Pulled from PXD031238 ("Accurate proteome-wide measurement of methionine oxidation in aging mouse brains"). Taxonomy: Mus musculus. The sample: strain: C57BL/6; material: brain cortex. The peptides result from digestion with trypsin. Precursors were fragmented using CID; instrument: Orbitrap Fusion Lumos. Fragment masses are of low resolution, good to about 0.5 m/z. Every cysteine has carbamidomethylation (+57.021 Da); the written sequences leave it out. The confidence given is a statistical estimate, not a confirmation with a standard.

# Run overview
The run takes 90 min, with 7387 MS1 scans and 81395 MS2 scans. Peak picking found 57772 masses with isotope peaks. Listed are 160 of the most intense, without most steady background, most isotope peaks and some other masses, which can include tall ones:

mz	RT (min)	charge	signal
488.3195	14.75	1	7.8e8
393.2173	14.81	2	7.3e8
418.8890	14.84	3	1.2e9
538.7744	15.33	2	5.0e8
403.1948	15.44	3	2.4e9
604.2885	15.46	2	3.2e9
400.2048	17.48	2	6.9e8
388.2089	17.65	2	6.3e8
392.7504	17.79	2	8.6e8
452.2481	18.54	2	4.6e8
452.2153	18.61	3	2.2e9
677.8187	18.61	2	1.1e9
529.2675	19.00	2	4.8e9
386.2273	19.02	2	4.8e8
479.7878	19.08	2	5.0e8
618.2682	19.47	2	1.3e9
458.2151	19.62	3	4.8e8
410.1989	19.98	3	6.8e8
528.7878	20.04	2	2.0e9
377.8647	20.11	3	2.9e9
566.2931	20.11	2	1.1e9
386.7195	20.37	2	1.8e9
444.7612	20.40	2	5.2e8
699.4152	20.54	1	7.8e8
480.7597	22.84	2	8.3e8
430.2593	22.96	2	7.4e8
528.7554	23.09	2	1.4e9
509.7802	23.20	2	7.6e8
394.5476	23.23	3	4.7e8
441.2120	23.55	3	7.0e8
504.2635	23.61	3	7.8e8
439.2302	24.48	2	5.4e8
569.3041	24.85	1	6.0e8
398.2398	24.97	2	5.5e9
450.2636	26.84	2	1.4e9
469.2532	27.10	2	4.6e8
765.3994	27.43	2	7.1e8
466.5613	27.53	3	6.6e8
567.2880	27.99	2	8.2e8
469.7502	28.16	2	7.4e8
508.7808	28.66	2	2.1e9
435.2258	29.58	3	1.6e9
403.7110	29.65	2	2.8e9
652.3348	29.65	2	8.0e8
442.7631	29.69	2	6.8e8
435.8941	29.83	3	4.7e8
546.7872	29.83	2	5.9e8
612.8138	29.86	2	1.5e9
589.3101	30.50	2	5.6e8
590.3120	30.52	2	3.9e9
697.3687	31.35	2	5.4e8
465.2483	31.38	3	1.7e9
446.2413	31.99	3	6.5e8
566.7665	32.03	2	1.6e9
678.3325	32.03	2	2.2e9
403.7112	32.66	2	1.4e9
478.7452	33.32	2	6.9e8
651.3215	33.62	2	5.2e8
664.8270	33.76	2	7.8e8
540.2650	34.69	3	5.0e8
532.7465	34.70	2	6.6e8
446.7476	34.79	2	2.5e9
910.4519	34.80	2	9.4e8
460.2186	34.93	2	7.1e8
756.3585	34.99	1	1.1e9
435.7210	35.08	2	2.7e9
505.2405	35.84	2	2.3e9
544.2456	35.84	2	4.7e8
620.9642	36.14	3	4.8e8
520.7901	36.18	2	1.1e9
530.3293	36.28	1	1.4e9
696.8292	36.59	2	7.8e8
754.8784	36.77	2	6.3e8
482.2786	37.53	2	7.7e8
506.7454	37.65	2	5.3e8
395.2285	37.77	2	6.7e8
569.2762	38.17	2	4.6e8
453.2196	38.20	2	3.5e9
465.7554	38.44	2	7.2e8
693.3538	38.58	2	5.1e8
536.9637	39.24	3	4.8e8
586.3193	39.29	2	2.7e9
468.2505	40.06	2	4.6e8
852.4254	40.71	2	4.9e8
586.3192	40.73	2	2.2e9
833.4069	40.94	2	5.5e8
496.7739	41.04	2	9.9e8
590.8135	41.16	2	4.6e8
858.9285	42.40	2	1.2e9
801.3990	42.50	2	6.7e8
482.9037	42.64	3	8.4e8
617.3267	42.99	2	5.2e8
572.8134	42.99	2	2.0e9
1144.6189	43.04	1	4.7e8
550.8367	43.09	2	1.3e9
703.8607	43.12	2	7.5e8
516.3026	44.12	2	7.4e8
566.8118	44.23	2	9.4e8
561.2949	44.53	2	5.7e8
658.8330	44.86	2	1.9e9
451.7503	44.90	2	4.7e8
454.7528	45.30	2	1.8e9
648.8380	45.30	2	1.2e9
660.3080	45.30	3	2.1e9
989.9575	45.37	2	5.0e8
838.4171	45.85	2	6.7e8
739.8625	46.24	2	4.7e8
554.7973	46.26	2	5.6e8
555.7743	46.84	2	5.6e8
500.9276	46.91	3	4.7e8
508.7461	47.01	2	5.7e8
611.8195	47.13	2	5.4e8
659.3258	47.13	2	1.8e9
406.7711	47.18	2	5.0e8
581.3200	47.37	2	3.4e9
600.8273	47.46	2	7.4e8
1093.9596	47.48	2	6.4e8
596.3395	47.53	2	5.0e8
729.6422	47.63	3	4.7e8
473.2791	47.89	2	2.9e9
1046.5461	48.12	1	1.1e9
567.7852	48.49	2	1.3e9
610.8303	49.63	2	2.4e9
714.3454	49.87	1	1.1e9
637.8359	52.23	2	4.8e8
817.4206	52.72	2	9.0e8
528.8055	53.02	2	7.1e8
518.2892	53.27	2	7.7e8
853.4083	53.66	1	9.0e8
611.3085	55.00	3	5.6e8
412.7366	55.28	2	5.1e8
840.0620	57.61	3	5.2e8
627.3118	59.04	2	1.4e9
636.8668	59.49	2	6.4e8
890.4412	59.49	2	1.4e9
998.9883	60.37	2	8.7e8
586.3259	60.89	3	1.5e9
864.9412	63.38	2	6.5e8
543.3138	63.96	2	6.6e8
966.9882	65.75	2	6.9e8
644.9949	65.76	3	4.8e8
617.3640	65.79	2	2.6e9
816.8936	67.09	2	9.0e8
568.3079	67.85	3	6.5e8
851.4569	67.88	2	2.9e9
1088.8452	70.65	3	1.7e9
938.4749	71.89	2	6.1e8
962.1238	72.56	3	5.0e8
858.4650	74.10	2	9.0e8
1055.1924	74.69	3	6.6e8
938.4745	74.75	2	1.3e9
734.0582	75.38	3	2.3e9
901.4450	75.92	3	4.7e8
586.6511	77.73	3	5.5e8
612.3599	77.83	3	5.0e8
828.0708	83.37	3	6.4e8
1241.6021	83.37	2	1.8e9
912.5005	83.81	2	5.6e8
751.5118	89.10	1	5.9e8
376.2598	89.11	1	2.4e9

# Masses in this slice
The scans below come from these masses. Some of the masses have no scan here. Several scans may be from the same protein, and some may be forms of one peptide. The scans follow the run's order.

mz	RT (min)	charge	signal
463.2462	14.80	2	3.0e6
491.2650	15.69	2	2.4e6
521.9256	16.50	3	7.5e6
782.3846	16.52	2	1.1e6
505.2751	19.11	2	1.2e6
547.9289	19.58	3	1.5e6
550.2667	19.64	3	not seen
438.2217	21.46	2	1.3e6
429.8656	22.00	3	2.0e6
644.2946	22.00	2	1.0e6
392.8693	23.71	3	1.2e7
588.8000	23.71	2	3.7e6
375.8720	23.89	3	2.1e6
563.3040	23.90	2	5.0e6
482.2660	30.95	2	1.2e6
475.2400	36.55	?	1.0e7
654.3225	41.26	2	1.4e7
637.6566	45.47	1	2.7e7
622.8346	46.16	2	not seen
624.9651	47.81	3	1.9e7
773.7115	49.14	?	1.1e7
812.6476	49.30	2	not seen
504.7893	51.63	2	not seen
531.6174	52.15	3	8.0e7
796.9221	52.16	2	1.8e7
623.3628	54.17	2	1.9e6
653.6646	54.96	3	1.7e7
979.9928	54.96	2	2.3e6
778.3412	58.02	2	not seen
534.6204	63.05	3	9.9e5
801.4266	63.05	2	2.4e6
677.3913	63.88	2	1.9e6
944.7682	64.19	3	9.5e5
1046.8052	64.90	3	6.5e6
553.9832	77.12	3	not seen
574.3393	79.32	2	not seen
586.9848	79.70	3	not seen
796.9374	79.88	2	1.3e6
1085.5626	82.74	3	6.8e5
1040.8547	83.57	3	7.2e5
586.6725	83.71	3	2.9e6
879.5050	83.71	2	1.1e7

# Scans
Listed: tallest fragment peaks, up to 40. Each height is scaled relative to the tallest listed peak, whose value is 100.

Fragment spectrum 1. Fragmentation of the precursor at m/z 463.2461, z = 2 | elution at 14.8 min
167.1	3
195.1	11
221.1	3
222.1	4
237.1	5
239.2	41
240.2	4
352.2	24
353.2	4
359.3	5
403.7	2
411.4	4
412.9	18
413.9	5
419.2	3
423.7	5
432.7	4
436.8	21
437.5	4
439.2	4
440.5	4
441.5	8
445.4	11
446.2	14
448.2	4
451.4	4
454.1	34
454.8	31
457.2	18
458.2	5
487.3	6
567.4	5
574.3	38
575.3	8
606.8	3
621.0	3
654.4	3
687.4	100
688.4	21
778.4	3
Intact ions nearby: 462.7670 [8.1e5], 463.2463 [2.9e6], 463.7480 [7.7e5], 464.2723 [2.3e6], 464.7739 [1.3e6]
Rank 1: THLSQSPR (confidence 99%)
Fragment matches: y3 +SPR = 359.3, y4 +Q = 487.3, y5 +S = 574.3, y6 +L = 687.4, y7²⁺ +H = 412.9, b2 +TH = 239.2, b3 +L = 352.2, b4 +S = 439.2, b5 +Q = 567.4, b6 +S = 654.4, b2-H2O = 221.1, p-H2O²⁺ = 454.1, b3 isotope = 353.2, y5 isotope = 575.3, y6 isotope = 688.4

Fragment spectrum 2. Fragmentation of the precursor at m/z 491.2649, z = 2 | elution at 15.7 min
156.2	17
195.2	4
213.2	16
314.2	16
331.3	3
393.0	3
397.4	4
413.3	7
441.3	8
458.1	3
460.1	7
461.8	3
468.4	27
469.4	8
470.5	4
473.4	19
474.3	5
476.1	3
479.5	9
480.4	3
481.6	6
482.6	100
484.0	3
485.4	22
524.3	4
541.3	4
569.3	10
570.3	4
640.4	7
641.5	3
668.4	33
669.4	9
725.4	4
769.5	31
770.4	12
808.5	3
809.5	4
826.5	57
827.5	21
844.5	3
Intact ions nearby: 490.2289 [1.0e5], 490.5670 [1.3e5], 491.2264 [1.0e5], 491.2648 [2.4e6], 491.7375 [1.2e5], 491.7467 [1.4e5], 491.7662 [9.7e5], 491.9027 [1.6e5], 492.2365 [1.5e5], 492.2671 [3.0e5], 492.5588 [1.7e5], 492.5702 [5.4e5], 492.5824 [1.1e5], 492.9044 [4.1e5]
Rank 1: RGVQQVTGH (confidence 99%)
Fragment matches: y1 +H = 156.2, y2 +G = 213.2, y3 +T = 314.2, y5 +QV = 541.3, y6 +Q = 669.4, b4 = 441.3, b5 +Q = 569.3, b6 +V = 668.4, b7 +T = 769.5, b8 +G = 826.5, y2-H2O = 195.2, y5-NH3 = 524.3, b8-NH3 = 809.5, p-H2O²⁺ = 482.6, b5 isotope = 570.3, b7 isotope = 770.4, b8 isotope = 827.5

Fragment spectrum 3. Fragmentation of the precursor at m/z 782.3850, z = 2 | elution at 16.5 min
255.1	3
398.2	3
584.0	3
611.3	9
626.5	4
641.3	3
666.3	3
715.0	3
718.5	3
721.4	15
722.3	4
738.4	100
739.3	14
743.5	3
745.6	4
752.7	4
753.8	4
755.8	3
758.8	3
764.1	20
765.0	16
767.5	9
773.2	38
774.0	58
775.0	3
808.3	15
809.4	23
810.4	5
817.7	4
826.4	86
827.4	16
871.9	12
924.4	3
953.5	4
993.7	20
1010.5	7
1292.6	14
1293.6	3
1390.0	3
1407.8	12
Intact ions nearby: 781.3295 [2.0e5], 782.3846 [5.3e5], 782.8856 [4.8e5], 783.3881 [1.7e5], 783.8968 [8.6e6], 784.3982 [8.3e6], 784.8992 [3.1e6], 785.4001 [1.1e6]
Rank 1: RGPSPQDQSGPGGAPR (confidence 90%)
Fragment matches: y7 = 611.3, y9 +QS = 826.4, y12²⁺ +PQD = 584.0, y15 +GPS = 1407.8, b4 = 398.2, b7 +PQD = 738.4, b9 +QS = 953.5, b10 +G = 1010.5, b14 = 1292.6, y2-NH3 = 255.1, y9-H2O = 808.3, y9-NH3 = 809.4, y10-NH3 = 924.4, b7-NH3 = 721.4, p-H2O²⁺ = 773.2, b7-NH3 isotope = 722.3, b7 isotope = 739.3, y9-NH3 isotope = 810.4, y9 isotope = 827.4, b14 isotope = 1293.6

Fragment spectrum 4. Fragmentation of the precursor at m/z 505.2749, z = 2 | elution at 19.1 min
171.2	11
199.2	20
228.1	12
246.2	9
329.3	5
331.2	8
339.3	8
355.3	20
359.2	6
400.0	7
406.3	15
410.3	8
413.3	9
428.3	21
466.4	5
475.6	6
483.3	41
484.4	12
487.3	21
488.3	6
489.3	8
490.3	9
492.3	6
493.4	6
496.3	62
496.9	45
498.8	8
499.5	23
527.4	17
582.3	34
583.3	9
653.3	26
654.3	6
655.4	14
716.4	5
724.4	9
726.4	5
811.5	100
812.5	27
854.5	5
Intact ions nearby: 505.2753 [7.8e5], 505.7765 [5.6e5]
Rank 1: VVSAAVQAQH (confidence 99%)
Fragment matches: y3 +AQH = 355.3, y4 +Q = 483.3, y5 +V = 582.3, y6 +A = 653.3, y7 +A = 724.4, y8 +S = 811.5, y8²⁺ = 406.3, b2 +VV = 199.2, b5 +SAA = 428.3, b6 +V = 527.4, b7 +Q = 655.4, b8 +A = 726.4, b9 +Q = 854.5, y4-NH3 = 466.4, b4-H2O = 339.3, b5-H2O = 410.3, a2 = 171.2, a4 = 329.3, p-H2O²⁺ = 496.3, y4 isotope = 484.4, y5 isotope = 583.3, y6 isotope = 654.3, y8 isotope = 812.5

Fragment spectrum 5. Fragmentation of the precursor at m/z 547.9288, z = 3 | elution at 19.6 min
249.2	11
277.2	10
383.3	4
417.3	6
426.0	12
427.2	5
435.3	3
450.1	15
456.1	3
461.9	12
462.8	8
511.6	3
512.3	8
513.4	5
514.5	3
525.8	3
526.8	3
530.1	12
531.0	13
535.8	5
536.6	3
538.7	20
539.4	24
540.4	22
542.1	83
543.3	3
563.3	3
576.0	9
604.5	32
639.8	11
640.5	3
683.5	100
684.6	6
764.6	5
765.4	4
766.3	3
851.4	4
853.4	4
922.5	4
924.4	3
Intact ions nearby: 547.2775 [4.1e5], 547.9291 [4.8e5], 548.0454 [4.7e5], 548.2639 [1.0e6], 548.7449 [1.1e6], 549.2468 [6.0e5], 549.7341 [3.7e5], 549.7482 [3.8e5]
Rank 1: LYSAGAGGDAGAHGGPQR (confidence 99%)
Fragment matches: y9²⁺ = 426.0, y13²⁺ = 576.0, y14²⁺ +G = 604.5, y15²⁺ +A = 639.8, y16²⁺ +S = 683.5, b2 +LY = 277.2, b4 +SA = 435.3, b6 +GA = 563.3, y16-H2O³⁺ = 450.1, a2 = 249.2, p-H2O³⁺ = 542.1

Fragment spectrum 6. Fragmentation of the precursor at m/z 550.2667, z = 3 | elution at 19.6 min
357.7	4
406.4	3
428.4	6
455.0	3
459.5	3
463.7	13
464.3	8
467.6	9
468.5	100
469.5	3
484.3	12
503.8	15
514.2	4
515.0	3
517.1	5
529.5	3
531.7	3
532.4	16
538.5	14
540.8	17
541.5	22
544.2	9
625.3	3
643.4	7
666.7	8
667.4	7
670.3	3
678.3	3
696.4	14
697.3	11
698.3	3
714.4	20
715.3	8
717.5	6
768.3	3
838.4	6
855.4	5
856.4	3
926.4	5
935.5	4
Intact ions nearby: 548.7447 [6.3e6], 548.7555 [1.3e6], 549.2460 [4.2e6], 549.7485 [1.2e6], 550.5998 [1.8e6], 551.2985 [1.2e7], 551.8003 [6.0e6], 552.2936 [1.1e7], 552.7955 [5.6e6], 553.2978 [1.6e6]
Rank 1: NTTPTGAAPPAGM(ox)TSTR isolated at M+2 (confidence 85%)
Fragment matches: y4 = 464.3, y9²⁺ = 467.6, y11²⁺ +AA = 538.5, b7 = 643.4, b8 +A = 714.4, b8²⁺ = 357.7, b9²⁺ +P = 406.4, b10²⁺ +P = 455.0, b7-H2O = 625.3, b8-H2O = 696.4, b8 isotope = 715.3

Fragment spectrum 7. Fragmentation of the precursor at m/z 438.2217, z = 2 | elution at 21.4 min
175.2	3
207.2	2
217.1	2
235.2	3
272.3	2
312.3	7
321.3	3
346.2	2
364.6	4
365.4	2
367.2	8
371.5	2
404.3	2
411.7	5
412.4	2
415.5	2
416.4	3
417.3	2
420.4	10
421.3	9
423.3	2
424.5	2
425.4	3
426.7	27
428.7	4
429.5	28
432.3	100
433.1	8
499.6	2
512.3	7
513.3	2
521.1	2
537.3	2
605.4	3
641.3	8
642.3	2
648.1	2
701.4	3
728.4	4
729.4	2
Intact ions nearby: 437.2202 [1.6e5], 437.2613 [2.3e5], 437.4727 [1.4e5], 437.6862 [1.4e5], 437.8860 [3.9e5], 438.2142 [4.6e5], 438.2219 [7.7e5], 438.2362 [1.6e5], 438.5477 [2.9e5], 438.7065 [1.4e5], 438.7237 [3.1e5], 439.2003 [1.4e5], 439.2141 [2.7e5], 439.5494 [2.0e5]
Rank 1: FSESLHR (confidence 99%)
Fragment matches: y1 +R = 175.2, y2 +H = 312.3, y3 +L = 425.4, y4 +S = 512.3, y5 +E = 641.3, y5²⁺ = 321.3, y6 +S = 728.4, b2 +FS = 235.2, b6 = 701.4, b2-H2O = 217.1, a2 = 207.2, a4 = 423.3, p-H2O²⁺ = 429.5, y4 isotope = 513.3, y5 isotope = 642.3, y6 isotope = 729.4

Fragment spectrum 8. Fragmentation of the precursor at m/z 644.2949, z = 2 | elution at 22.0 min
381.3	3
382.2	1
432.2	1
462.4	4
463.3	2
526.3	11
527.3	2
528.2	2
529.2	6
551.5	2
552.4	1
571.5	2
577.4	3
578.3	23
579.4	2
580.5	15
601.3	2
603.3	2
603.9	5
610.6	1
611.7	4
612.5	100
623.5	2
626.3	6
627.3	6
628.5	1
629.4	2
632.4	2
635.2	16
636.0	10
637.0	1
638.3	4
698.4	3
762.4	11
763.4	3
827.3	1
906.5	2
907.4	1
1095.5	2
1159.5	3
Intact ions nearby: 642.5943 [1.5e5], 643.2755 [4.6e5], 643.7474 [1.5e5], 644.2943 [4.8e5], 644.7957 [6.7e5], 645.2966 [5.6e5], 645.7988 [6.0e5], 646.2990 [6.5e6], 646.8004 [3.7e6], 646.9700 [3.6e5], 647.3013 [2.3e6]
Rank 1: KGQM(ox)SVDGFM(ox)R (confidence 90%)
Fragment matches: y4 = 526.3, y10 = 1159.5, y10²⁺ = 580.5, b7 = 762.4, p-H2O²⁺ = 635.2, y4 isotope = 527.3, b7 isotope = 763.4

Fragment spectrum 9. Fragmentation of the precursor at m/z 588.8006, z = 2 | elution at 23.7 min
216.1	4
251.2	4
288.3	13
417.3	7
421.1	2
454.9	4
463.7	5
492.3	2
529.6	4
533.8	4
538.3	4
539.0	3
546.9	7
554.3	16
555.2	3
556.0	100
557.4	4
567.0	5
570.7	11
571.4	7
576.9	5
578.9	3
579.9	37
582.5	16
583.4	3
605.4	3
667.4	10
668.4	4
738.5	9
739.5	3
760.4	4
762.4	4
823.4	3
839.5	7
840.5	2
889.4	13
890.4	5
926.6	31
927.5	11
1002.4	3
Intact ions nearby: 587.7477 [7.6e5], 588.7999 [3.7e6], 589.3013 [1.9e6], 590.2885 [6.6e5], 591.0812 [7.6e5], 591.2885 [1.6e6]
Rank 1: TM(ox)STALHELR isolated at M+2 (confidence 99%)
Fragment matches: y2 +LR = 288.3, y3 +E = 417.3, y4 +H = 554.3, y5 +L = 667.4, y6 +A = 738.5, y7 +T = 839.5, y8 +S = 926.6, p-H2O²⁺ = 578.9, y4 isotope = 555.2, y5 isotope = 668.4, y6 isotope = 739.5, y7 isotope = 840.5, y8 isotope = 927.5

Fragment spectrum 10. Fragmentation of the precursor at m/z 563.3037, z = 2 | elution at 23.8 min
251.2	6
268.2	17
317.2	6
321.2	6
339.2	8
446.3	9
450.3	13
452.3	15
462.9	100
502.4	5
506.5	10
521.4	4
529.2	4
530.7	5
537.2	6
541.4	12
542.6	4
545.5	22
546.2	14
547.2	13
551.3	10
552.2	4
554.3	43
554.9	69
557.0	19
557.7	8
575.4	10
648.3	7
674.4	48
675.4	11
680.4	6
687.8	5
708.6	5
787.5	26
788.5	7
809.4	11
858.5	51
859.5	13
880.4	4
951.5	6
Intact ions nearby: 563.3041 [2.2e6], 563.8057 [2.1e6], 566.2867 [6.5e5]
Rank 1: NSHIVEASIR (confidence 99%)
Fragment matches: y4 = 446.3, y5 +E = 575.4, y6 +V = 674.4, y7 +I = 787.5, y8²⁺ +H = 462.9, y9²⁺ +S = 506.5, b3 +NSH = 339.2, b4 +I = 452.3, b5 +V = 551.3, b6 +E = 680.4, b9 +ASI = 951.5, b3-H2O = 321.2, p-H2O²⁺ = 554.3, b5 isotope = 552.2, y6 isotope = 675.4, y7 isotope = 788.5

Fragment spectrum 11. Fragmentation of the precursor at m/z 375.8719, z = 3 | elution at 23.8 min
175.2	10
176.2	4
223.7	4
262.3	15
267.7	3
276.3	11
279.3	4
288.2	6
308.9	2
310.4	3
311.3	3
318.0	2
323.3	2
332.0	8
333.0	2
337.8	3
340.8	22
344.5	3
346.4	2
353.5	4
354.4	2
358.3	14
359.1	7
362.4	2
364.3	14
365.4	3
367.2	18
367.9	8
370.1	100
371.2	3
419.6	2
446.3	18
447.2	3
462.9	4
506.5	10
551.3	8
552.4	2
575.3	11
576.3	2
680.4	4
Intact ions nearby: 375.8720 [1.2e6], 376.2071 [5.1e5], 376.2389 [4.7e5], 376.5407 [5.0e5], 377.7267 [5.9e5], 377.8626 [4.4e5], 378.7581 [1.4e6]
The same neutral mass as scan 10, in a different charge state and at about the same time. The peaks in common include that scan's b5, b6, y4, y5, y8²⁺ and y9²⁺.
Rank 1: NSHIVEASIR (confidence 99%)
Fragment matches: y1 +R = 175.2, y4 +ASI = 446.3, y5 +E = 575.3, y6²⁺ +V = 337.8, y8²⁺ +HI = 462.9, y9²⁺ +S = 506.5, b5 = 551.3, b5²⁺ = 276.3, b6 +E = 680.4, b6²⁺ = 340.8, y3-NH3 = 358.3, b7-H2O²⁺ = 367.2, p-H2O³⁺ = 370.1, y4 isotope = 447.2, b5 isotope = 552.4, y5 isotope = 576.3

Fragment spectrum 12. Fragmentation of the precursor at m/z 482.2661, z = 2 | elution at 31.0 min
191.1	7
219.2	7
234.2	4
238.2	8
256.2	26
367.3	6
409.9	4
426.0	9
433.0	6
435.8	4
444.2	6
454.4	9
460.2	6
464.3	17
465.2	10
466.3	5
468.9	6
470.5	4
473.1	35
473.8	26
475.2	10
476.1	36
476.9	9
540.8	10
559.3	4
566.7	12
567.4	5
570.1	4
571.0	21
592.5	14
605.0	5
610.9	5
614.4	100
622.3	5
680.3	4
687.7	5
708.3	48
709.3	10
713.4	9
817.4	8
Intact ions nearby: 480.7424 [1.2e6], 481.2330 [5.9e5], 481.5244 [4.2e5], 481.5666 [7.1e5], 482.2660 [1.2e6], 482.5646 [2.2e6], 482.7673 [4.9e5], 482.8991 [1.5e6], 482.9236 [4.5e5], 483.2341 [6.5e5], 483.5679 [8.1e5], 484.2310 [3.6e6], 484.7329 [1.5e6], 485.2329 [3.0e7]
Rank 1: unassigned

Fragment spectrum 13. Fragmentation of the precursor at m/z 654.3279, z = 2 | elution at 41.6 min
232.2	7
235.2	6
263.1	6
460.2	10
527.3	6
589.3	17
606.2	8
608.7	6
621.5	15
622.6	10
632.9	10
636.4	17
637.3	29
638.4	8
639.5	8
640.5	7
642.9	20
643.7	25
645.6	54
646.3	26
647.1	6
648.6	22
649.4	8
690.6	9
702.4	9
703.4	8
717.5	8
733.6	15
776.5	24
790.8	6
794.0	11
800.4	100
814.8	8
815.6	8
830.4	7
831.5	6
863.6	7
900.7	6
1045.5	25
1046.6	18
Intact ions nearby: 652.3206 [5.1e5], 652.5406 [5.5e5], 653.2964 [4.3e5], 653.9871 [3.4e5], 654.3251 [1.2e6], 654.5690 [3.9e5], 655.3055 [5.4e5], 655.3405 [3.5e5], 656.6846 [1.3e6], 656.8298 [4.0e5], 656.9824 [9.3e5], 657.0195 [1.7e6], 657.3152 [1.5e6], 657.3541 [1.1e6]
Rank 1: M(ox)ISQQLEDLGR isolated at M+2 (confidence 90%)
Fragment matches: y2 +GR = 232.2, y4 +DL = 460.2, y5 +E = 589.3, y6 +L = 702.4, y7 +Q = 830.4, y9 +SQ = 1045.5, b6 = 717.5, y9 isotope = 1046.6

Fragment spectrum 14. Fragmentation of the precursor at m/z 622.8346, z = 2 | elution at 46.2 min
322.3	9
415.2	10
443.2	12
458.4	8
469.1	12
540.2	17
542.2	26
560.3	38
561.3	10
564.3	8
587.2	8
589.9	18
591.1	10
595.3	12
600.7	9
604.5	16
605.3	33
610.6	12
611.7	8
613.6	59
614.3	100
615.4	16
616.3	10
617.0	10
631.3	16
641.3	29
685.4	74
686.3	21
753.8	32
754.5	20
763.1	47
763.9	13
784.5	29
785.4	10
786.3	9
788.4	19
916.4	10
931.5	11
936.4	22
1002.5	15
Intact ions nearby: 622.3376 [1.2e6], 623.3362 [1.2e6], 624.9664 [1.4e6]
Rank 1: EIAFVAPVDQR (confidence 99%)
Fragment matches: y5 = 614.3, y6 +A = 685.4, y7 +V = 784.5, y8 +F = 931.5, y9 +A = 1002.5, b5 = 560.3, b6 +A = 631.3, b4-H2O = 443.2, b5-H2O = 542.2, p-H2O²⁺ = 613.6, b5 isotope = 561.3, y5 isotope = 615.4, y6 isotope = 686.3, y7 isotope = 785.4

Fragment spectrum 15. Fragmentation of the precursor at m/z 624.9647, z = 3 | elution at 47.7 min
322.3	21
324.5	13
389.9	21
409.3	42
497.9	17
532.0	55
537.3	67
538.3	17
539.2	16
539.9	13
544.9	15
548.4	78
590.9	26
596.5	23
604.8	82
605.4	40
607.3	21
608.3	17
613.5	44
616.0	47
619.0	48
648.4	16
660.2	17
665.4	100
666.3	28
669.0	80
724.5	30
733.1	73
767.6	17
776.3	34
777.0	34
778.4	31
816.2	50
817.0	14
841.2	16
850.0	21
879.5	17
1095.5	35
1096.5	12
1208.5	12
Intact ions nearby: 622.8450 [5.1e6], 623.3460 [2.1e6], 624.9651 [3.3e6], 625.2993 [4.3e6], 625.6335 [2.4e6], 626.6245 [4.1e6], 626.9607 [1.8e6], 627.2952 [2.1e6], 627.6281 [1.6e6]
Rank 1: NQDGHIDVSEIQQSFR (confidence 99%)
Fragment matches: y2 +FR = 322.3, y3 +S = 409.3, y4 +Q = 537.3, y6 +IQ = 778.4, y6²⁺ = 389.9, y8²⁺ +SE = 497.9, y14²⁺ = 816.2, b8 = 879.5, b10 +SE = 1095.5, b10²⁺ = 548.4, b12²⁺ +IQ = 669.0, b13²⁺ +Q = 733.1, b14²⁺ +S = 776.3, b15²⁺ +F = 850.0, b14-H2O²⁺ = 767.6, y10²⁺ or b11²⁺ = 604.8, b6-NH3 or y5-NH3 = 648.4, y5 or b6 = 665.4, b11 or y10 = 1208.5, p-H2O³⁺ = 619.0, y4 isotope = 538.3, b10 isotope = 1096.5

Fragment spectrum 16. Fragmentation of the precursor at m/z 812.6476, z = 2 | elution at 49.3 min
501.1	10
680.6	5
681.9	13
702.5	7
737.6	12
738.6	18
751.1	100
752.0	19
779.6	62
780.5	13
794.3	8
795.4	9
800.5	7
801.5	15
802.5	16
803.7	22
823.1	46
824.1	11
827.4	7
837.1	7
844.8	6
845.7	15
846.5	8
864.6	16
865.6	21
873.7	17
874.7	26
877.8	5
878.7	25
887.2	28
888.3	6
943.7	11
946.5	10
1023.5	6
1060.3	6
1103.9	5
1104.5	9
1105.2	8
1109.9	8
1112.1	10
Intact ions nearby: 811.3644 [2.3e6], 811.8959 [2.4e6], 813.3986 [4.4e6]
Rank 1: not identified

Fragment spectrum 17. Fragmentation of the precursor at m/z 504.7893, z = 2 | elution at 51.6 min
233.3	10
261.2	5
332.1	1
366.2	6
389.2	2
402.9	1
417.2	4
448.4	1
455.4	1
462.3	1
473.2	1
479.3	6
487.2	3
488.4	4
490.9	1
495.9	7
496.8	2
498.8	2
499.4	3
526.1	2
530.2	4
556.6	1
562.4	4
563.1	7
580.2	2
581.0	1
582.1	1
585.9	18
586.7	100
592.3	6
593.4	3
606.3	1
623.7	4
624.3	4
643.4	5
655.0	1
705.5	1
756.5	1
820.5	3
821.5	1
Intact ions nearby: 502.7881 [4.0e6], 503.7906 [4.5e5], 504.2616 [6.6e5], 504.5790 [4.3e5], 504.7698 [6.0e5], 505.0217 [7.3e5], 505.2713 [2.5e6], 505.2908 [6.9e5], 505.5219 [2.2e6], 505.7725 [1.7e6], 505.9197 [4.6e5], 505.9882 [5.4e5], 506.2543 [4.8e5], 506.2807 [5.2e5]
Rank 1: TSDIIILPH (confidence 90%)
Fragment matches: y3 +LPH = 366.2, y4 +I = 479.3, y5 +I = 592.3, y7 +DI = 820.5, b4 = 417.2, b5 +I = 530.2, b6 +I = 643.4, b7 +L = 756.5, a4 = 389.2, p-H2O²⁺ = 495.9, y5 isotope = 593.4, y7 isotope = 821.5

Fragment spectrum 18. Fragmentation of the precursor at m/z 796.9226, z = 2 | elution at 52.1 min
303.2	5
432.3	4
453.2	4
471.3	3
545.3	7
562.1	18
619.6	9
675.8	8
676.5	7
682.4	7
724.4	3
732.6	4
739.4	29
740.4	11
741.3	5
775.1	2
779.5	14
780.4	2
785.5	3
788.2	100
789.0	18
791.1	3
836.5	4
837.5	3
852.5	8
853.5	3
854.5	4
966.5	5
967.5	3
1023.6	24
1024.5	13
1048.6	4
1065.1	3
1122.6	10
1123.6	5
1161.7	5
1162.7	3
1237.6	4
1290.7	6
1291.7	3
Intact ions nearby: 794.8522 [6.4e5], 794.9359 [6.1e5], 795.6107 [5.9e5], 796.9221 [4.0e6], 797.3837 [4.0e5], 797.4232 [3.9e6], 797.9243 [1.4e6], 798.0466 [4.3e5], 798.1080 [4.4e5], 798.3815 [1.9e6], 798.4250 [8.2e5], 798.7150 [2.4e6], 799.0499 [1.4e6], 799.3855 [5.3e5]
Rank 1: ELLDVGNIGHLEQR (confidence 99%)
Fragment matches: y2 +QR = 303.2, y3 +E = 432.3, y4 +L = 545.3, y5 +H = 682.4, y6 +G = 739.4, y7 +I = 852.5, y8 +N = 966.5, y9 +G = 1023.6, y10 +V = 1122.6, y10²⁺ = 562.1, y11 +D = 1237.6, y11²⁺ = 619.6, y12²⁺ +L = 675.8, y13²⁺ +L = 732.6, b4 = 471.3, b8 = 854.5, b10 +GH = 1048.6, b11 +L = 1161.7, b12 +E = 1290.7, b4-H2O = 453.2, b7-NH3 = 724.4, b8-H2O = 836.5, p-H2O²⁺ = 788.2, y6 isotope = 740.4, y7 isotope = 853.5, y8 isotope = 967.5, y9 isotope = 1024.5, y10 isotope = 1123.6, b11 isotope = 1162.7, b12 isotope = 1291.7

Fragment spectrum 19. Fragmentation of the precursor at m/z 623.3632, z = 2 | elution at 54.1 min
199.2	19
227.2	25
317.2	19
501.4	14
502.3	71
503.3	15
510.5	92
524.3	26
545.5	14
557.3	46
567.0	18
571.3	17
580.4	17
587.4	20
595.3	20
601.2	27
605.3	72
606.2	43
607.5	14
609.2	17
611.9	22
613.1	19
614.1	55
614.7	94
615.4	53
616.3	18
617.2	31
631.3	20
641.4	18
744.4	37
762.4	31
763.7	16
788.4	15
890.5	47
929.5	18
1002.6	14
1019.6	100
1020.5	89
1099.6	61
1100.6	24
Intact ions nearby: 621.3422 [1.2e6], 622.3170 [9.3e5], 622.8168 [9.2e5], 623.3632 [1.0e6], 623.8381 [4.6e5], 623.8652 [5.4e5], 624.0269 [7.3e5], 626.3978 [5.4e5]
Rank 1: IIEQFLGQGIK (confidence 99%)
Fragment matches: y3 +GIK = 317.2, y5 +GQ = 502.3, y6 +L = 615.4, y7 +F = 762.4, y8 +Q = 890.5, y9 +E = 1019.6, y9²⁺ = 510.5, y10²⁺ +I = 567.0, b2 +II = 227.2, b5 +EQF = 631.3, b6 +L = 744.4, b8 +GQ = 929.5, b10 +GI = 1099.6, y9-NH3 = 1002.6, y9-H2O²⁺ = 501.4, a2 = 199.2, p-H2O²⁺ = 614.7, y5 isotope = 503.3, y6 isotope = 616.3, b10 isotope = 1100.6

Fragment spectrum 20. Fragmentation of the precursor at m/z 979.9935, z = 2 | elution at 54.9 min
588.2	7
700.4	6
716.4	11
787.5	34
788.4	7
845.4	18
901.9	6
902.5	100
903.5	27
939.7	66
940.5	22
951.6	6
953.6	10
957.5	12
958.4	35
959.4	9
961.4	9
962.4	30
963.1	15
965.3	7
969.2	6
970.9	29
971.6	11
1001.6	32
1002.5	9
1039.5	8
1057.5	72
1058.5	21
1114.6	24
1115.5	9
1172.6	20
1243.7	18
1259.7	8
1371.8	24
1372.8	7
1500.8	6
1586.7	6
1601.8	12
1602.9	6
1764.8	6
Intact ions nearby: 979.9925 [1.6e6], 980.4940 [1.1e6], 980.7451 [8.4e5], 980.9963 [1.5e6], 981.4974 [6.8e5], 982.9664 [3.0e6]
Rank 1: GHYTEGAELVDSVLDVVR (confidence 99%)
Fragment matches: y6 = 700.4, y7 +S = 787.5, y8 +D = 902.5, y9 +V = 1001.6, y10 +L = 1114.6, y11 +E = 1243.7, y13 +GA = 1371.8, y14 +E = 1500.8, y15 +T = 1601.8, y16 +Y = 1764.8, y17²⁺ +H = 951.6, b5 = 588.2, b7 +GA = 716.4, b8 +E = 845.4, b9 +L = 958.4, b10 +V = 1057.5, b11 +D = 1172.6, b12 +S = 1259.7, b15 +VLD = 1586.7, b10-H2O = 1039.5, p-H2O²⁺ = 970.9, y7 isotope = 788.4, y8 isotope = 903.5, b9 isotope = 959.4, y9 isotope = 1002.5, b10 isotope = 1058.5, y10 isotope = 1115.5, y13 isotope = 1372.8, y15 isotope = 1602.9

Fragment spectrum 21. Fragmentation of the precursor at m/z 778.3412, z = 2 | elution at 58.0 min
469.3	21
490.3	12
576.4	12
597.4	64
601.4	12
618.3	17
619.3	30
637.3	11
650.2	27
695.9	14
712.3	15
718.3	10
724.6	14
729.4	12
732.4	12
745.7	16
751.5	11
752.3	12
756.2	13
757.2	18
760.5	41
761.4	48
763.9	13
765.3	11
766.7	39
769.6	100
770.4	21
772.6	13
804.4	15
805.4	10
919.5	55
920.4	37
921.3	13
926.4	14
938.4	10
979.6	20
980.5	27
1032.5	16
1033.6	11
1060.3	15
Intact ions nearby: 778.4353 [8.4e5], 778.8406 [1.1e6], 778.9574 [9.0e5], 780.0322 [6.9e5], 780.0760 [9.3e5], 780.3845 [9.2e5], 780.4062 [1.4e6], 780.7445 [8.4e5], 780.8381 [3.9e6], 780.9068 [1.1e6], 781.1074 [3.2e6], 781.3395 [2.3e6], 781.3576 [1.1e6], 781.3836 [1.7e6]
Rank 1: DGTM(ox)TIDWQEWR isolated at M+2 (confidence 85%)
Fragment matches: y3 +EWR = 490.3, y4 +Q = 618.3, y5 +W = 804.4, y6 +D = 919.5, y7 +I = 1032.5, b7-H2O = 732.4, y6 isotope = 920.4, y7 isotope = 1033.6

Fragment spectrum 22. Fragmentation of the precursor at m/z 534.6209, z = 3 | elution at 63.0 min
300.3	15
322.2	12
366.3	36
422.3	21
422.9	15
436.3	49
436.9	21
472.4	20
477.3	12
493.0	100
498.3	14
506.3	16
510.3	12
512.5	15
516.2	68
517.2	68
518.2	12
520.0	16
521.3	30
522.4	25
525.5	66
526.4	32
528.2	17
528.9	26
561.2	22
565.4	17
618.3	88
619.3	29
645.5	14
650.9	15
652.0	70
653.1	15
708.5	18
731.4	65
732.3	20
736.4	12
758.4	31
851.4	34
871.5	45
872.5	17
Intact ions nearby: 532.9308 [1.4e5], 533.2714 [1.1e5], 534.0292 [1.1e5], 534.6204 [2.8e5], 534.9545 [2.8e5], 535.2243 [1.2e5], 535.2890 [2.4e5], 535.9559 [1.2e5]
Rank 1: ADIPLM(ox)VIIGEQER isolated at M+2 (confidence 98%)
Fragment matches: y4 = 561.2, y5 +G = 618.3, y6 +I = 731.4, y6²⁺ = 366.3, y7²⁺ +I = 422.9, y8²⁺ +V = 472.4, y11²⁺ +PLM(ox) = 650.9, b3 +ADI = 300.3, b5 +PL = 510.3, p-H2O³⁺ = 528.2, y5 isotope = 619.3, y6 isotope = 732.3

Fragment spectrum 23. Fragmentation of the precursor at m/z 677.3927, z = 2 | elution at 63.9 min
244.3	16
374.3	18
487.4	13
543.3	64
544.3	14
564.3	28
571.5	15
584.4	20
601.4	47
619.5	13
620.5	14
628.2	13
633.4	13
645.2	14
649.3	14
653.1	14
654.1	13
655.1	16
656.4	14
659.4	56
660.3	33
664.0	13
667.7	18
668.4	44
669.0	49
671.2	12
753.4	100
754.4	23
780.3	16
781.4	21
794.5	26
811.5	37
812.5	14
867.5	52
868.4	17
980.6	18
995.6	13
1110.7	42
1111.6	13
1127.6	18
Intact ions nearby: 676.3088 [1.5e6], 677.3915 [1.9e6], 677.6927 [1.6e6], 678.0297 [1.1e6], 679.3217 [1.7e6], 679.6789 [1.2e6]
Rank 1: ILFLNPIPSDPK (confidence 99%)
Fragment matches: y2 +PK = 244.3, y5 +PSD = 543.3, y6 +I = 656.4, y7 +P = 753.4, y8 +N = 867.5, y9 +L = 980.6, y10 +F = 1127.6, y10²⁺ = 564.3, b3 +ILF = 374.3, b4 +L = 487.4, b5 +N = 601.4, b7 +PI = 811.5, b9 +PS = 995.6, b10 +D = 1110.7, b5-NH3 = 584.4, b7-NH3 = 794.5, p-H2O²⁺ = 668.4, y5 isotope = 544.3, y7 isotope = 754.4, b7 isotope = 812.5, y8 isotope = 868.4, b10 isotope = 1111.6

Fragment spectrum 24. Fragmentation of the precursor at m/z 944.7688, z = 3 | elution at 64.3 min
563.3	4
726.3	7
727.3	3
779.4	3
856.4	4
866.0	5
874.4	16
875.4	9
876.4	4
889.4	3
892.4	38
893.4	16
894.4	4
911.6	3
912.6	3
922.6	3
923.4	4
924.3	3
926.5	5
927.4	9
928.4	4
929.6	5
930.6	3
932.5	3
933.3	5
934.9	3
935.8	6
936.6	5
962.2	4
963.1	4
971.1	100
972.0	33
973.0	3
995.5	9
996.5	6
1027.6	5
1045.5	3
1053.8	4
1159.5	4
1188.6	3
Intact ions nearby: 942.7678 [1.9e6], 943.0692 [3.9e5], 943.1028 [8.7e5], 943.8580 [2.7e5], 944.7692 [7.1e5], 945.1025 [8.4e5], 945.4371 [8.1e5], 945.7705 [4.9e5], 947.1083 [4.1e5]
Rank 1: QTSEGEFIPLNQTDINVGYYTGDDR (confidence 90%)
Fragment matches: y5 = 563.3, y6 +Y = 726.3, y7 +Y = 889.4, y9 +VG = 1045.5, y10 +N = 1159.5, y15²⁺ = 866.0, y16²⁺ +L = 922.6, y17²⁺ +P = 971.1, b7 = 779.4, b8 +I = 892.4, b8-H2O = 874.4, y6 isotope = 727.3, b8 isotope = 893.4

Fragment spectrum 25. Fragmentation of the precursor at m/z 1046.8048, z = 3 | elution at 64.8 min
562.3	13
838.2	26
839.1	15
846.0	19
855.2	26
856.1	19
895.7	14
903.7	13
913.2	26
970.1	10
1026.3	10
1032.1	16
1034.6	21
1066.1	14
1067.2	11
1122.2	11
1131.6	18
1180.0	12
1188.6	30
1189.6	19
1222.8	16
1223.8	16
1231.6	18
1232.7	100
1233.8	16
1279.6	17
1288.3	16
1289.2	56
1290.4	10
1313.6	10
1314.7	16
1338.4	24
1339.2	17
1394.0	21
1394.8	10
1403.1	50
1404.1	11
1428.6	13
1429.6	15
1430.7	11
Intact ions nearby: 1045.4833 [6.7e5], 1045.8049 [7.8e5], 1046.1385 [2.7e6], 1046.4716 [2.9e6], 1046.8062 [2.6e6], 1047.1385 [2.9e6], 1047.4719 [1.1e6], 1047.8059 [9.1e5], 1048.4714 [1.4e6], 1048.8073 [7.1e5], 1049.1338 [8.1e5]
Rank 1: no peptide assigned

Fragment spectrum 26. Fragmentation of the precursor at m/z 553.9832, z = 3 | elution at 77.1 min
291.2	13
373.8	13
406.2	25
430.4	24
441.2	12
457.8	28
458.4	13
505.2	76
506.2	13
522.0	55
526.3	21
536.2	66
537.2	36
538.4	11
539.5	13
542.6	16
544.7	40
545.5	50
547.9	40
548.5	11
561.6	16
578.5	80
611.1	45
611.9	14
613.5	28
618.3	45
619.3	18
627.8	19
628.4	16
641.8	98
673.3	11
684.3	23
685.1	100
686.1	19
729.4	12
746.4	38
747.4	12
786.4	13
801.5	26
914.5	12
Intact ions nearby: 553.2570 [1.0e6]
Rank 1: KPVTDLFLQLVDSGK (confidence 99%)
Fragment matches: y3 +SGK = 291.2, y4 +D = 406.2, y5 +V = 505.2, y6 +L = 618.3, y7 +Q = 746.4, y7²⁺ = 373.8, y8²⁺ +L = 430.4, b7 = 801.5, b8 +L = 914.5, b8²⁺ = 457.8, b9²⁺ +Q = 522.0, b10²⁺ +L = 578.5, b11²⁺ +V = 627.8, b13²⁺ or y7-NH3 = 729.4, y5 isotope = 506.2, y6 isotope = 619.3, y7 isotope = 747.4

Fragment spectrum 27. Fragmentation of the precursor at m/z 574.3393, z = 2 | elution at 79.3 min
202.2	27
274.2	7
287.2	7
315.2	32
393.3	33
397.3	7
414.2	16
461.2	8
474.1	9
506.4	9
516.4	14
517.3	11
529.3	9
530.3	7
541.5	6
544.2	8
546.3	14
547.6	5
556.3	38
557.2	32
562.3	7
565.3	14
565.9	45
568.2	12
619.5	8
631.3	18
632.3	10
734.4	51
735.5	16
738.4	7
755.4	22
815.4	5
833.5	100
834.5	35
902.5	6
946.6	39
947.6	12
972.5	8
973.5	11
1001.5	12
Rank 1: SNIVDLLFVK (confidence 99%)
Fragment matches: y3 +FVK = 393.3, y4 +L = 506.4, y5 +L = 619.5, y6 +D = 734.4, y7 +V = 833.5, y8 +I = 946.6, y8²⁺ = 474.1, b2 +SN = 202.2, b3 +I = 315.2, b4 +V = 414.2, b5 +D = 529.3, b7 +LL = 755.4, b8 +F = 902.5, b9 +V = 1001.5, y7-H2O = 815.4, b4-NH3 = 397.3, b7-NH3 = 738.4, a3 = 287.2, p-H2O²⁺ = 565.3, y6 isotope = 735.5, y7 isotope = 834.5, y8 isotope = 947.6

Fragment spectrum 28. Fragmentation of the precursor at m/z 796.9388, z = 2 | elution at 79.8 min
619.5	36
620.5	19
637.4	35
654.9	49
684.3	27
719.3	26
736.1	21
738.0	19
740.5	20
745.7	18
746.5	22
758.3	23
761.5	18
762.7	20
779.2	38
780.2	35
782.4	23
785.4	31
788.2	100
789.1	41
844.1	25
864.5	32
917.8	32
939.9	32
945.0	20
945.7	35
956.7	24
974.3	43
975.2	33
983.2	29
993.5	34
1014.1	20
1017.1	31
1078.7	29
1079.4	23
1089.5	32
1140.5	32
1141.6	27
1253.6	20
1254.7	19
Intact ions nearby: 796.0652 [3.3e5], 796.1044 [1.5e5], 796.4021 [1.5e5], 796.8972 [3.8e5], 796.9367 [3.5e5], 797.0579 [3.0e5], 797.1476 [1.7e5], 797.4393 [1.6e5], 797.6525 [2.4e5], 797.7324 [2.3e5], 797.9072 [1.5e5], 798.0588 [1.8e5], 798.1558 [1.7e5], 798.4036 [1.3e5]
Rank 1: LLIIFENINDNFK (confidence 99%)
Fragment matches: y5 = 637.4, y7 +NI = 864.5, y8 +E = 993.5, y9 +F = 1140.5, y10 +I = 1253.6, y12²⁺ +LI = 740.5, b8 = 956.7, p-H2O²⁺ = 788.2, y9 isotope = 1141.6, y10 isotope = 1254.7

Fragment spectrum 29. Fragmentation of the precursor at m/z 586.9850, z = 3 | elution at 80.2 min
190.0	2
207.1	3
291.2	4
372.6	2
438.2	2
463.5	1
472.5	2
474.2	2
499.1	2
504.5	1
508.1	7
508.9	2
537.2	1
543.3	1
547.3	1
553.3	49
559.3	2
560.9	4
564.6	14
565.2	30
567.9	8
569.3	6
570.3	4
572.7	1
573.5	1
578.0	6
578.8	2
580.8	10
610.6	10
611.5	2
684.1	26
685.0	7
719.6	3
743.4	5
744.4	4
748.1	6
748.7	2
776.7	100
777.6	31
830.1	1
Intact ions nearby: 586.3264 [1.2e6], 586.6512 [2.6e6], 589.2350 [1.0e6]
Rank 1: ALMRDGVAAELAEALTK (confidence 90%)
Fragment matches: b7 = 743.4, b11²⁺ = 564.6, b5-H2O = 569.3, a5 = 559.3

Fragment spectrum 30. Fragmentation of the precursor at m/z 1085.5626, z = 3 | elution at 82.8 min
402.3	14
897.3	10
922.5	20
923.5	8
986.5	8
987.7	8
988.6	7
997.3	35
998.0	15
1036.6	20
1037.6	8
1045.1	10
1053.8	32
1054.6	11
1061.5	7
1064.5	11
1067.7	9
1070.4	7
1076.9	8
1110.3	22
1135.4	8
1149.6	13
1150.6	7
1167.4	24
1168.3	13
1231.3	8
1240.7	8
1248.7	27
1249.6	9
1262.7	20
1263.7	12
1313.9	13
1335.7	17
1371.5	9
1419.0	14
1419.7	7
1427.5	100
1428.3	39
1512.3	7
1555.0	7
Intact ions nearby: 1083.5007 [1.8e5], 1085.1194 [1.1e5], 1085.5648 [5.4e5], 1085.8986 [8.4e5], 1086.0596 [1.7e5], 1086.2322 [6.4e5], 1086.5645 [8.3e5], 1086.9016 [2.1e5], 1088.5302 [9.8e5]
Rank 1: RVYGSFLVNPEPGYNVSLLYDLENLPASK (confidence 90%)
Fragment matches: y4 = 402.3, y9 = 986.5, y10 +Y = 1149.6, y19²⁺ = 1061.5, y20²⁺ +P = 1110.3, y21²⁺ +N = 1167.4, y26²⁺ = 1419.0, b8 = 922.5, b9 +N = 1036.6, b16²⁺ = 897.3, b19²⁺ +SLL = 1053.8, b20²⁺ +Y = 1135.4, b23²⁺ +DLE = 1313.9, b25²⁺ +NL = 1427.5, b28²⁺ +PAS = 1555.0, y18²⁺ or b18²⁺ = 997.3, y11 or b11 = 1262.7, b8 isotope = 923.5, b9 isotope = 1037.6, y10 isotope = 1150.6

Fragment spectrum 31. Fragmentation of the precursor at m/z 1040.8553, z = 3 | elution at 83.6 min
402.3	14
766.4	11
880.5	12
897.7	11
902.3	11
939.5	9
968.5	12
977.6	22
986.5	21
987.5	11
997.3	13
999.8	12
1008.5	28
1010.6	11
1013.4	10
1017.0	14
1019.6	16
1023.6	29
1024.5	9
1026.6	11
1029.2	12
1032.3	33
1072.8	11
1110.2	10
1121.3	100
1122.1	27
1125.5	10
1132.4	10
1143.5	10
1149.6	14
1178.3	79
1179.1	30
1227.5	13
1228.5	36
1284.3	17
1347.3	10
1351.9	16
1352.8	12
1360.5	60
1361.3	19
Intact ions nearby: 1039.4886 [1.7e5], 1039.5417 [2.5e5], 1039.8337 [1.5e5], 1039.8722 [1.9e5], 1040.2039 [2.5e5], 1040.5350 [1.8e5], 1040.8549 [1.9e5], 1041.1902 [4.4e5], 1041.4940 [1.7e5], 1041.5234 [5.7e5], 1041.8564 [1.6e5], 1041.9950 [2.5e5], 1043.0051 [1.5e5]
Rank 1: VYGSFLVNPEPGYNVSLLYDLENLPASK with a sodium ion in place of a proton (+21.982 Da) (unlocalised) (confidence 40%)
Fragment matches: y4 = 402.3, y9 = 986.5, y10 +Y = 1149.6, y18²⁺ = 997.3, y19²⁺ +E(na) = 1072.8, y20²⁺ +P = 1121.3, y21²⁺ +N = 1178.3, y22²⁺ +V = 1227.5, y23²⁺ +L = 1284.3, b7 = 766.4, b8 +N = 880.5, b9 +P = 977.6, b20²⁺ = 1125.5, b24²⁺ = 1360.5, y9-H2O = 968.5, y17-H2O²⁺ = 939.5, y9 isotope = 987.5

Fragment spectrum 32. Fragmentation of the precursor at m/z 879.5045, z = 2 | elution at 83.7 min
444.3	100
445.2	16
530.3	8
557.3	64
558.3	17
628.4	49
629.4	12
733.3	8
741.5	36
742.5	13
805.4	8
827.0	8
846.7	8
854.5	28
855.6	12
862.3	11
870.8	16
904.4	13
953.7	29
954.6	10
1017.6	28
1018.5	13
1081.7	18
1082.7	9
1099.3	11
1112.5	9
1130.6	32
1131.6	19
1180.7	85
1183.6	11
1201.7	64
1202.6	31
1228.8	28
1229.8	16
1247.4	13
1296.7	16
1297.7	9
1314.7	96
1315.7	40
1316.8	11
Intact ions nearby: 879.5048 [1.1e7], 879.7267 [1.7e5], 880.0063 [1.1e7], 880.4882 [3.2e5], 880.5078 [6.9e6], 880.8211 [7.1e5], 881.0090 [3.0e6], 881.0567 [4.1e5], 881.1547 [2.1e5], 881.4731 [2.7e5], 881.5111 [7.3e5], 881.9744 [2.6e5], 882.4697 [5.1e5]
Rank 1: LEDTAFQVLLALPLSK (confidence 99%)
Fragment matches: y4 = 444.3, y5 +L = 557.3, y6 +A = 628.4, y7 +L = 741.5, y8 +L = 854.5, y9 +V = 953.7, y10 +Q = 1081.7, y11 +F = 1228.8, b5 = 530.3, b7 +FQ = 805.4, b8 +V = 904.4, b9 +L = 1017.6, b10 +L = 1130.6, b11 +A = 1201.7, b12 +L = 1314.7, b10-H2O = 1112.5, b11-H2O = 1183.6, b12-H2O = 1296.7, p-H2O²⁺ = 870.8, y4 isotope = 445.2, y5 isotope = 558.3, y6 isotope = 629.4, y7 isotope = 742.5, y8 isotope = 855.6, y9 isotope = 954.6, b9 isotope = 1018.5, y10 isotope = 1082.7, b10 isotope = 1131.6, b11 isotope = 1202.6, y11 isotope = 1229.8, b12 isotope = 1315.7

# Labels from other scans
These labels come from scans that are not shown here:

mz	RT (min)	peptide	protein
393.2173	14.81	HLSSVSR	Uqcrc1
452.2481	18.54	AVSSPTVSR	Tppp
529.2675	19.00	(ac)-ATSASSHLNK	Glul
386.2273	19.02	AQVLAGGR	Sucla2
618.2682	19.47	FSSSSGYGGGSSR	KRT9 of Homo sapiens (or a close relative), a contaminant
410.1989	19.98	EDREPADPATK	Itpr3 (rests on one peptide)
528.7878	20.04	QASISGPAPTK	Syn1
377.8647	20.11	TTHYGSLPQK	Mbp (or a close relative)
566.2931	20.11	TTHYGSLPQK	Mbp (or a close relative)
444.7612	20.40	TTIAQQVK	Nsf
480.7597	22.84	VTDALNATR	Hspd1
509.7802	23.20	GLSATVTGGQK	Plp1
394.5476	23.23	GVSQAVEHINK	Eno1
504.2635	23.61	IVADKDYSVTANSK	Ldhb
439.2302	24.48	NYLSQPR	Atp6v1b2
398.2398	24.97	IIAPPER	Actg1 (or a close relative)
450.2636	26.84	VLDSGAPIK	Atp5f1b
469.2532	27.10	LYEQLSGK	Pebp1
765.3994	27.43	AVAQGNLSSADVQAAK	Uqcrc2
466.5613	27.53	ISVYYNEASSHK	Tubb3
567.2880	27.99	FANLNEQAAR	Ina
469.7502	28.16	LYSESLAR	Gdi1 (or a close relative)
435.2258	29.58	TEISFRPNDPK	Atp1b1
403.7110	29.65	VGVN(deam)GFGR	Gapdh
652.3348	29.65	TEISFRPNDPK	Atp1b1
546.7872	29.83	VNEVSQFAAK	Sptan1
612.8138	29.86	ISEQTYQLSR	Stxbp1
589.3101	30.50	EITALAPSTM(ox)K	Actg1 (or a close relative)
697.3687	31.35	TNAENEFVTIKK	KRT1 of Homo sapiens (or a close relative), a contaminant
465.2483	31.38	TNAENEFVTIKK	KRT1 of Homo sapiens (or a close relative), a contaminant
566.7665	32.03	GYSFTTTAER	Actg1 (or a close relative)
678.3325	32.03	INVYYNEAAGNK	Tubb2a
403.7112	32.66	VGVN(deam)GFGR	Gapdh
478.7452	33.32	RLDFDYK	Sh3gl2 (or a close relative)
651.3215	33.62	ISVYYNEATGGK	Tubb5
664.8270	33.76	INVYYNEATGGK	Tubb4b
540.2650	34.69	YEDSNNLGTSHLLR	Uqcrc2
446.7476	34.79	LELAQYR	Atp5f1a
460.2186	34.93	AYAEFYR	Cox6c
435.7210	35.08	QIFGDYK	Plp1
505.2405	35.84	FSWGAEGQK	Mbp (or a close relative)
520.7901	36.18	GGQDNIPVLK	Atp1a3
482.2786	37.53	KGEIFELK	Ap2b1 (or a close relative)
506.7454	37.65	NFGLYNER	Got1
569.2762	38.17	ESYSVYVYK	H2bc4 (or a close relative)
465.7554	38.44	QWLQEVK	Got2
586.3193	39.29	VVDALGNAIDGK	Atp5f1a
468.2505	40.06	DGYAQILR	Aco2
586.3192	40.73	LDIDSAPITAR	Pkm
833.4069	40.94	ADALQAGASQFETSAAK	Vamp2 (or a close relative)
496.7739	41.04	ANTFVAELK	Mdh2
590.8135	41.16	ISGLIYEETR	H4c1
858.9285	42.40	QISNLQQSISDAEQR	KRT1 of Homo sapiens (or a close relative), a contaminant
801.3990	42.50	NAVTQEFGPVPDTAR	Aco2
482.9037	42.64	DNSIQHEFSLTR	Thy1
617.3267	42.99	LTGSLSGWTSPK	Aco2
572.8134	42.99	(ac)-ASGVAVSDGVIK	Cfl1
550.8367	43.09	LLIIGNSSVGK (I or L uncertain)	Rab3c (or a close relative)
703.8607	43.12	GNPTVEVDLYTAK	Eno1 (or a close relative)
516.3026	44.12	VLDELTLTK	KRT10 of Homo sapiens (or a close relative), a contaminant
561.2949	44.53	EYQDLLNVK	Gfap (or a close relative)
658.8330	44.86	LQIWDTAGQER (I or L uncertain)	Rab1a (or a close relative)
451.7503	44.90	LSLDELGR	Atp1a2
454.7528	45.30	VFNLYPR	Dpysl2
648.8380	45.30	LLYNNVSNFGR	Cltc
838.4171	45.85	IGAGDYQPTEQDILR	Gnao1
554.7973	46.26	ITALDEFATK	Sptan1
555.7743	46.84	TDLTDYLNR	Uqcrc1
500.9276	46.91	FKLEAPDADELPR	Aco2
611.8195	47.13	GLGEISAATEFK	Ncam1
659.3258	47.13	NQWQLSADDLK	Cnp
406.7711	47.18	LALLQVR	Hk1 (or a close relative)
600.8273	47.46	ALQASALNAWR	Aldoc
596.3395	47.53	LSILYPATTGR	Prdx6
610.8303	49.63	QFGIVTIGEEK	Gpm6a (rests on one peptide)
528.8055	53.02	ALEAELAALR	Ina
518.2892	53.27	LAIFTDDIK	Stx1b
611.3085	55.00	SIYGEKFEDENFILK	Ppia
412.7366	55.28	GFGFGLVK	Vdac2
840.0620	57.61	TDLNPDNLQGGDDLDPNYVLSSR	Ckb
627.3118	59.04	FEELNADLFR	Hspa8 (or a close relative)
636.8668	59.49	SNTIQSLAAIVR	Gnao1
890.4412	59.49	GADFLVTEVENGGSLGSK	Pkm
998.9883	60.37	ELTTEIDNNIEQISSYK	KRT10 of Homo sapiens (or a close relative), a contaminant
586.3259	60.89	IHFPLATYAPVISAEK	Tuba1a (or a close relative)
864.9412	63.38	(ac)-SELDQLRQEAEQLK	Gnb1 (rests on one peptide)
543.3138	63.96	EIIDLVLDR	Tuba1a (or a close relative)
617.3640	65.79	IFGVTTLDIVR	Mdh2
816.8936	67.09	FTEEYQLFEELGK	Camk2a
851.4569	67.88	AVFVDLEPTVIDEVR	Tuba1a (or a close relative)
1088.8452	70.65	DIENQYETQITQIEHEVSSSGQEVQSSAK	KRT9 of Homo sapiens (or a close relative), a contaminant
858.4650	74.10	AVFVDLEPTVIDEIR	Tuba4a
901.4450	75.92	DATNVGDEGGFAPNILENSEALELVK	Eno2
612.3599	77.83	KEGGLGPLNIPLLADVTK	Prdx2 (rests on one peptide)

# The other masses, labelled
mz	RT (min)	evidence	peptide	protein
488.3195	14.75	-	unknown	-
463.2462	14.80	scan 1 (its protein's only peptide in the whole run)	THLSQSPR	Ksr2 (rests on one peptide)
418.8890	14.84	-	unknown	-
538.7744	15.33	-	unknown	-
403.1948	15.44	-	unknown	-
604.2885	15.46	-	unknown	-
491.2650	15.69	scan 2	RGVQQVTGH	Ndufa12
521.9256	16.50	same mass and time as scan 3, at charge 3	RGPSPQDQSGPGGAPR	Clptm1
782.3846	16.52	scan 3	RGPSPQDQSGPGGAPR	Clptm1
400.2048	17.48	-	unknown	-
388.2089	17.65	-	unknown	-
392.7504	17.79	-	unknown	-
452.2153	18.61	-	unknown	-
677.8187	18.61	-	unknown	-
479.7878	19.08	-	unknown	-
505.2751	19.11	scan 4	VVSAAVQAQH	Rab3gap2
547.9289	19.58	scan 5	LYSAGAGGDAGAHGGPQR	Grik5
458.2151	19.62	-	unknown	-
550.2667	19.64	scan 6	NTTPTGAAPPAGM(ox)TSTR isolated at M+2	Map4
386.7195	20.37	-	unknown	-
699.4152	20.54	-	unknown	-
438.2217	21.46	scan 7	FSESLHR	Exoc6
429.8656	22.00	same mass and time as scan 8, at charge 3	KGQM(ox)SVDGFM(ox)R	Plcb1
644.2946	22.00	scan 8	KGQM(ox)SVDGFM(ox)R	Plcb1
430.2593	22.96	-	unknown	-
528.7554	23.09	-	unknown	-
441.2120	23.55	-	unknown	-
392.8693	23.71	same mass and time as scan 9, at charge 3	TM(ox)STALHELR isolated at M+2	Srgap3
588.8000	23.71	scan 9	TM(ox)STALHELR isolated at M+2	Srgap3
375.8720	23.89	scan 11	NSHIVEASIR	Kcnj6 (or a close relative)
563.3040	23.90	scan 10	NSHIVEASIR	Kcnj6 (or a close relative)
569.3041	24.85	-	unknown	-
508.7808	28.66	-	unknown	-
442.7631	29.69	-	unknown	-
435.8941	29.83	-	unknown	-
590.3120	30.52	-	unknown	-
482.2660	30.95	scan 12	unknown	-
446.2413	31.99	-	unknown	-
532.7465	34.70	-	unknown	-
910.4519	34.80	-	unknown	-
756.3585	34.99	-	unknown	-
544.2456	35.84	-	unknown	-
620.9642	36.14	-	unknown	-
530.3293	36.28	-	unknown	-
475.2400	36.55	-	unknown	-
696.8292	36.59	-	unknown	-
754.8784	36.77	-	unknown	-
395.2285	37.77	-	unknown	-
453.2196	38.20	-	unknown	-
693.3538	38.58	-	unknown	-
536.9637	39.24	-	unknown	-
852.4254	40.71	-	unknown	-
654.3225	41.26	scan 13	M(ox)ISQQLEDLGR isolated at M+2	Utrn
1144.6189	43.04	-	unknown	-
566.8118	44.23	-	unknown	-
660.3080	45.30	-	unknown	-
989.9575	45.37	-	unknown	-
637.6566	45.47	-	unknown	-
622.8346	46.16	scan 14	EIAFVAPVDQR	Mta3
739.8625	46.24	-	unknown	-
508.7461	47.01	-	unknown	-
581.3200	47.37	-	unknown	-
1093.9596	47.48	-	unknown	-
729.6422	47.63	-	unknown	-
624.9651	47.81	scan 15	NQDGHIDVSEIQQSFR	Slc25a23
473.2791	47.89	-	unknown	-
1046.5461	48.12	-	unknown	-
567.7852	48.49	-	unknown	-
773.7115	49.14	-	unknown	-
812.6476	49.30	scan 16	unknown	-
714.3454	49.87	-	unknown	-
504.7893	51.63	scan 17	TSDIIILPH	Cnnm2
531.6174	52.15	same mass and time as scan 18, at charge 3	ELLDVGNIGHLEQR	Plcb1
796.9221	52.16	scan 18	ELLDVGNIGHLEQR	Plcb1
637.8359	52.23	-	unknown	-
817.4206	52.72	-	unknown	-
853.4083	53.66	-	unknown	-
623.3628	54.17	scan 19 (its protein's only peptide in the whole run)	IIEQFLGQGIK	Ptpdc1 (rests on one peptide)
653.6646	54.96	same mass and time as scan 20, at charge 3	GHYTEGAELVDSVLDVVR	Tubb4b (or a close relative)
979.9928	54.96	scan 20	GHYTEGAELVDSVLDVVR	Tubb4b (or a close relative)
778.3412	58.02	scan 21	DGTM(ox)TIDWQEWR isolated at M+2	Slc25a23
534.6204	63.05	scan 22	ADIPLM(ox)VIIGEQER isolated at M+2	Hars2
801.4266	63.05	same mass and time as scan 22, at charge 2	ADIPLM(ox)VIIGEQER isolated at M+2	Hars2
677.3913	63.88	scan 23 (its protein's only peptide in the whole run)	ILFLNPIPSDPK	Trhr (rests on one peptide)
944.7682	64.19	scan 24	QTSEGEFIPLNQTDINVGYYTGDDR	Kcnj6
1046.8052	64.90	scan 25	unknown	-
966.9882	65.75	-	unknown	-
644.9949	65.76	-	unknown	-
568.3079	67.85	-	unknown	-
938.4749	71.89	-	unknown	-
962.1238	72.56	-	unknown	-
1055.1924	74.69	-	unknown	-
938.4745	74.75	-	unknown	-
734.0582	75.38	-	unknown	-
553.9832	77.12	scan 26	KPVTDLFLQLVDSGK	Lrpprc
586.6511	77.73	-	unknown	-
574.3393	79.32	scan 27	SNIVDLLFVK	Cnnm2
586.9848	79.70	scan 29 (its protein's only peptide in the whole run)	ALMRDGVAAELAEALTK	Ccdc202 (rests on one peptide)
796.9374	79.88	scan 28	LLIIFENINDNFK	Armcx3
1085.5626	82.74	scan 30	RVYGSFLVNPEPGYNVSLLYDLENLPASK	Arpc2
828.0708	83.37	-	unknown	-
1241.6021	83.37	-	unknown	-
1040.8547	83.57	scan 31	VYGSFLVNPEPGYNVSLLYDLENLPASK and a sodium ion in place of a proton (+21.982 Da), position not fixed by the fragments (only a guess)	Arpc2, if the peptide is right
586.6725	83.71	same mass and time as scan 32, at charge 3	LEDTAFQVLLALPLSK	Lrpprc
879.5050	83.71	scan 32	LEDTAFQVLLALPLSK	Lrpprc
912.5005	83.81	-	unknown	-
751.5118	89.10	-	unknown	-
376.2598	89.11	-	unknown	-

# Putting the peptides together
- Scans 8 and 18: 2 peptides of 1-phosphatidylinositol 4,5-bisphosphate phosphodiesterase beta-1 (Plcb1, Q9Z1B3). These scans cover residues 88-101 and 287-297 of its 1216 residues.
- Scans 10, 11 and 24: 2 peptides of G protein-activated inward rectifier potassium channel 2 (Kcnj6, Q0VB45). These scans cover residues 231-240 and 248-272 of its 425 residues. 1 of the peptides could also come from a close relative.
- Scans 15 and 21: 2 peptides of Mitochondrial adenyl nucleotide antiporter SLC25A23 (Slc25a23, Q6GQS1). These scans cover residues 91-106 and 127-138 of its 467 residues.
- Scans 17 and 27: 2 peptides of Metal transporter CNNM2 (Cnnm2, Q3TWN3). These scans cover residues 154-162 and 489-498 of its 875 residues.
- Scans 26 and 32: 2 peptides of Leucine-rich PPR motif-containing protein, mitochondrial (Lrpprc, Q6PB66). These scans cover residues 349-364 and 1250-1264 of its 1392 residues.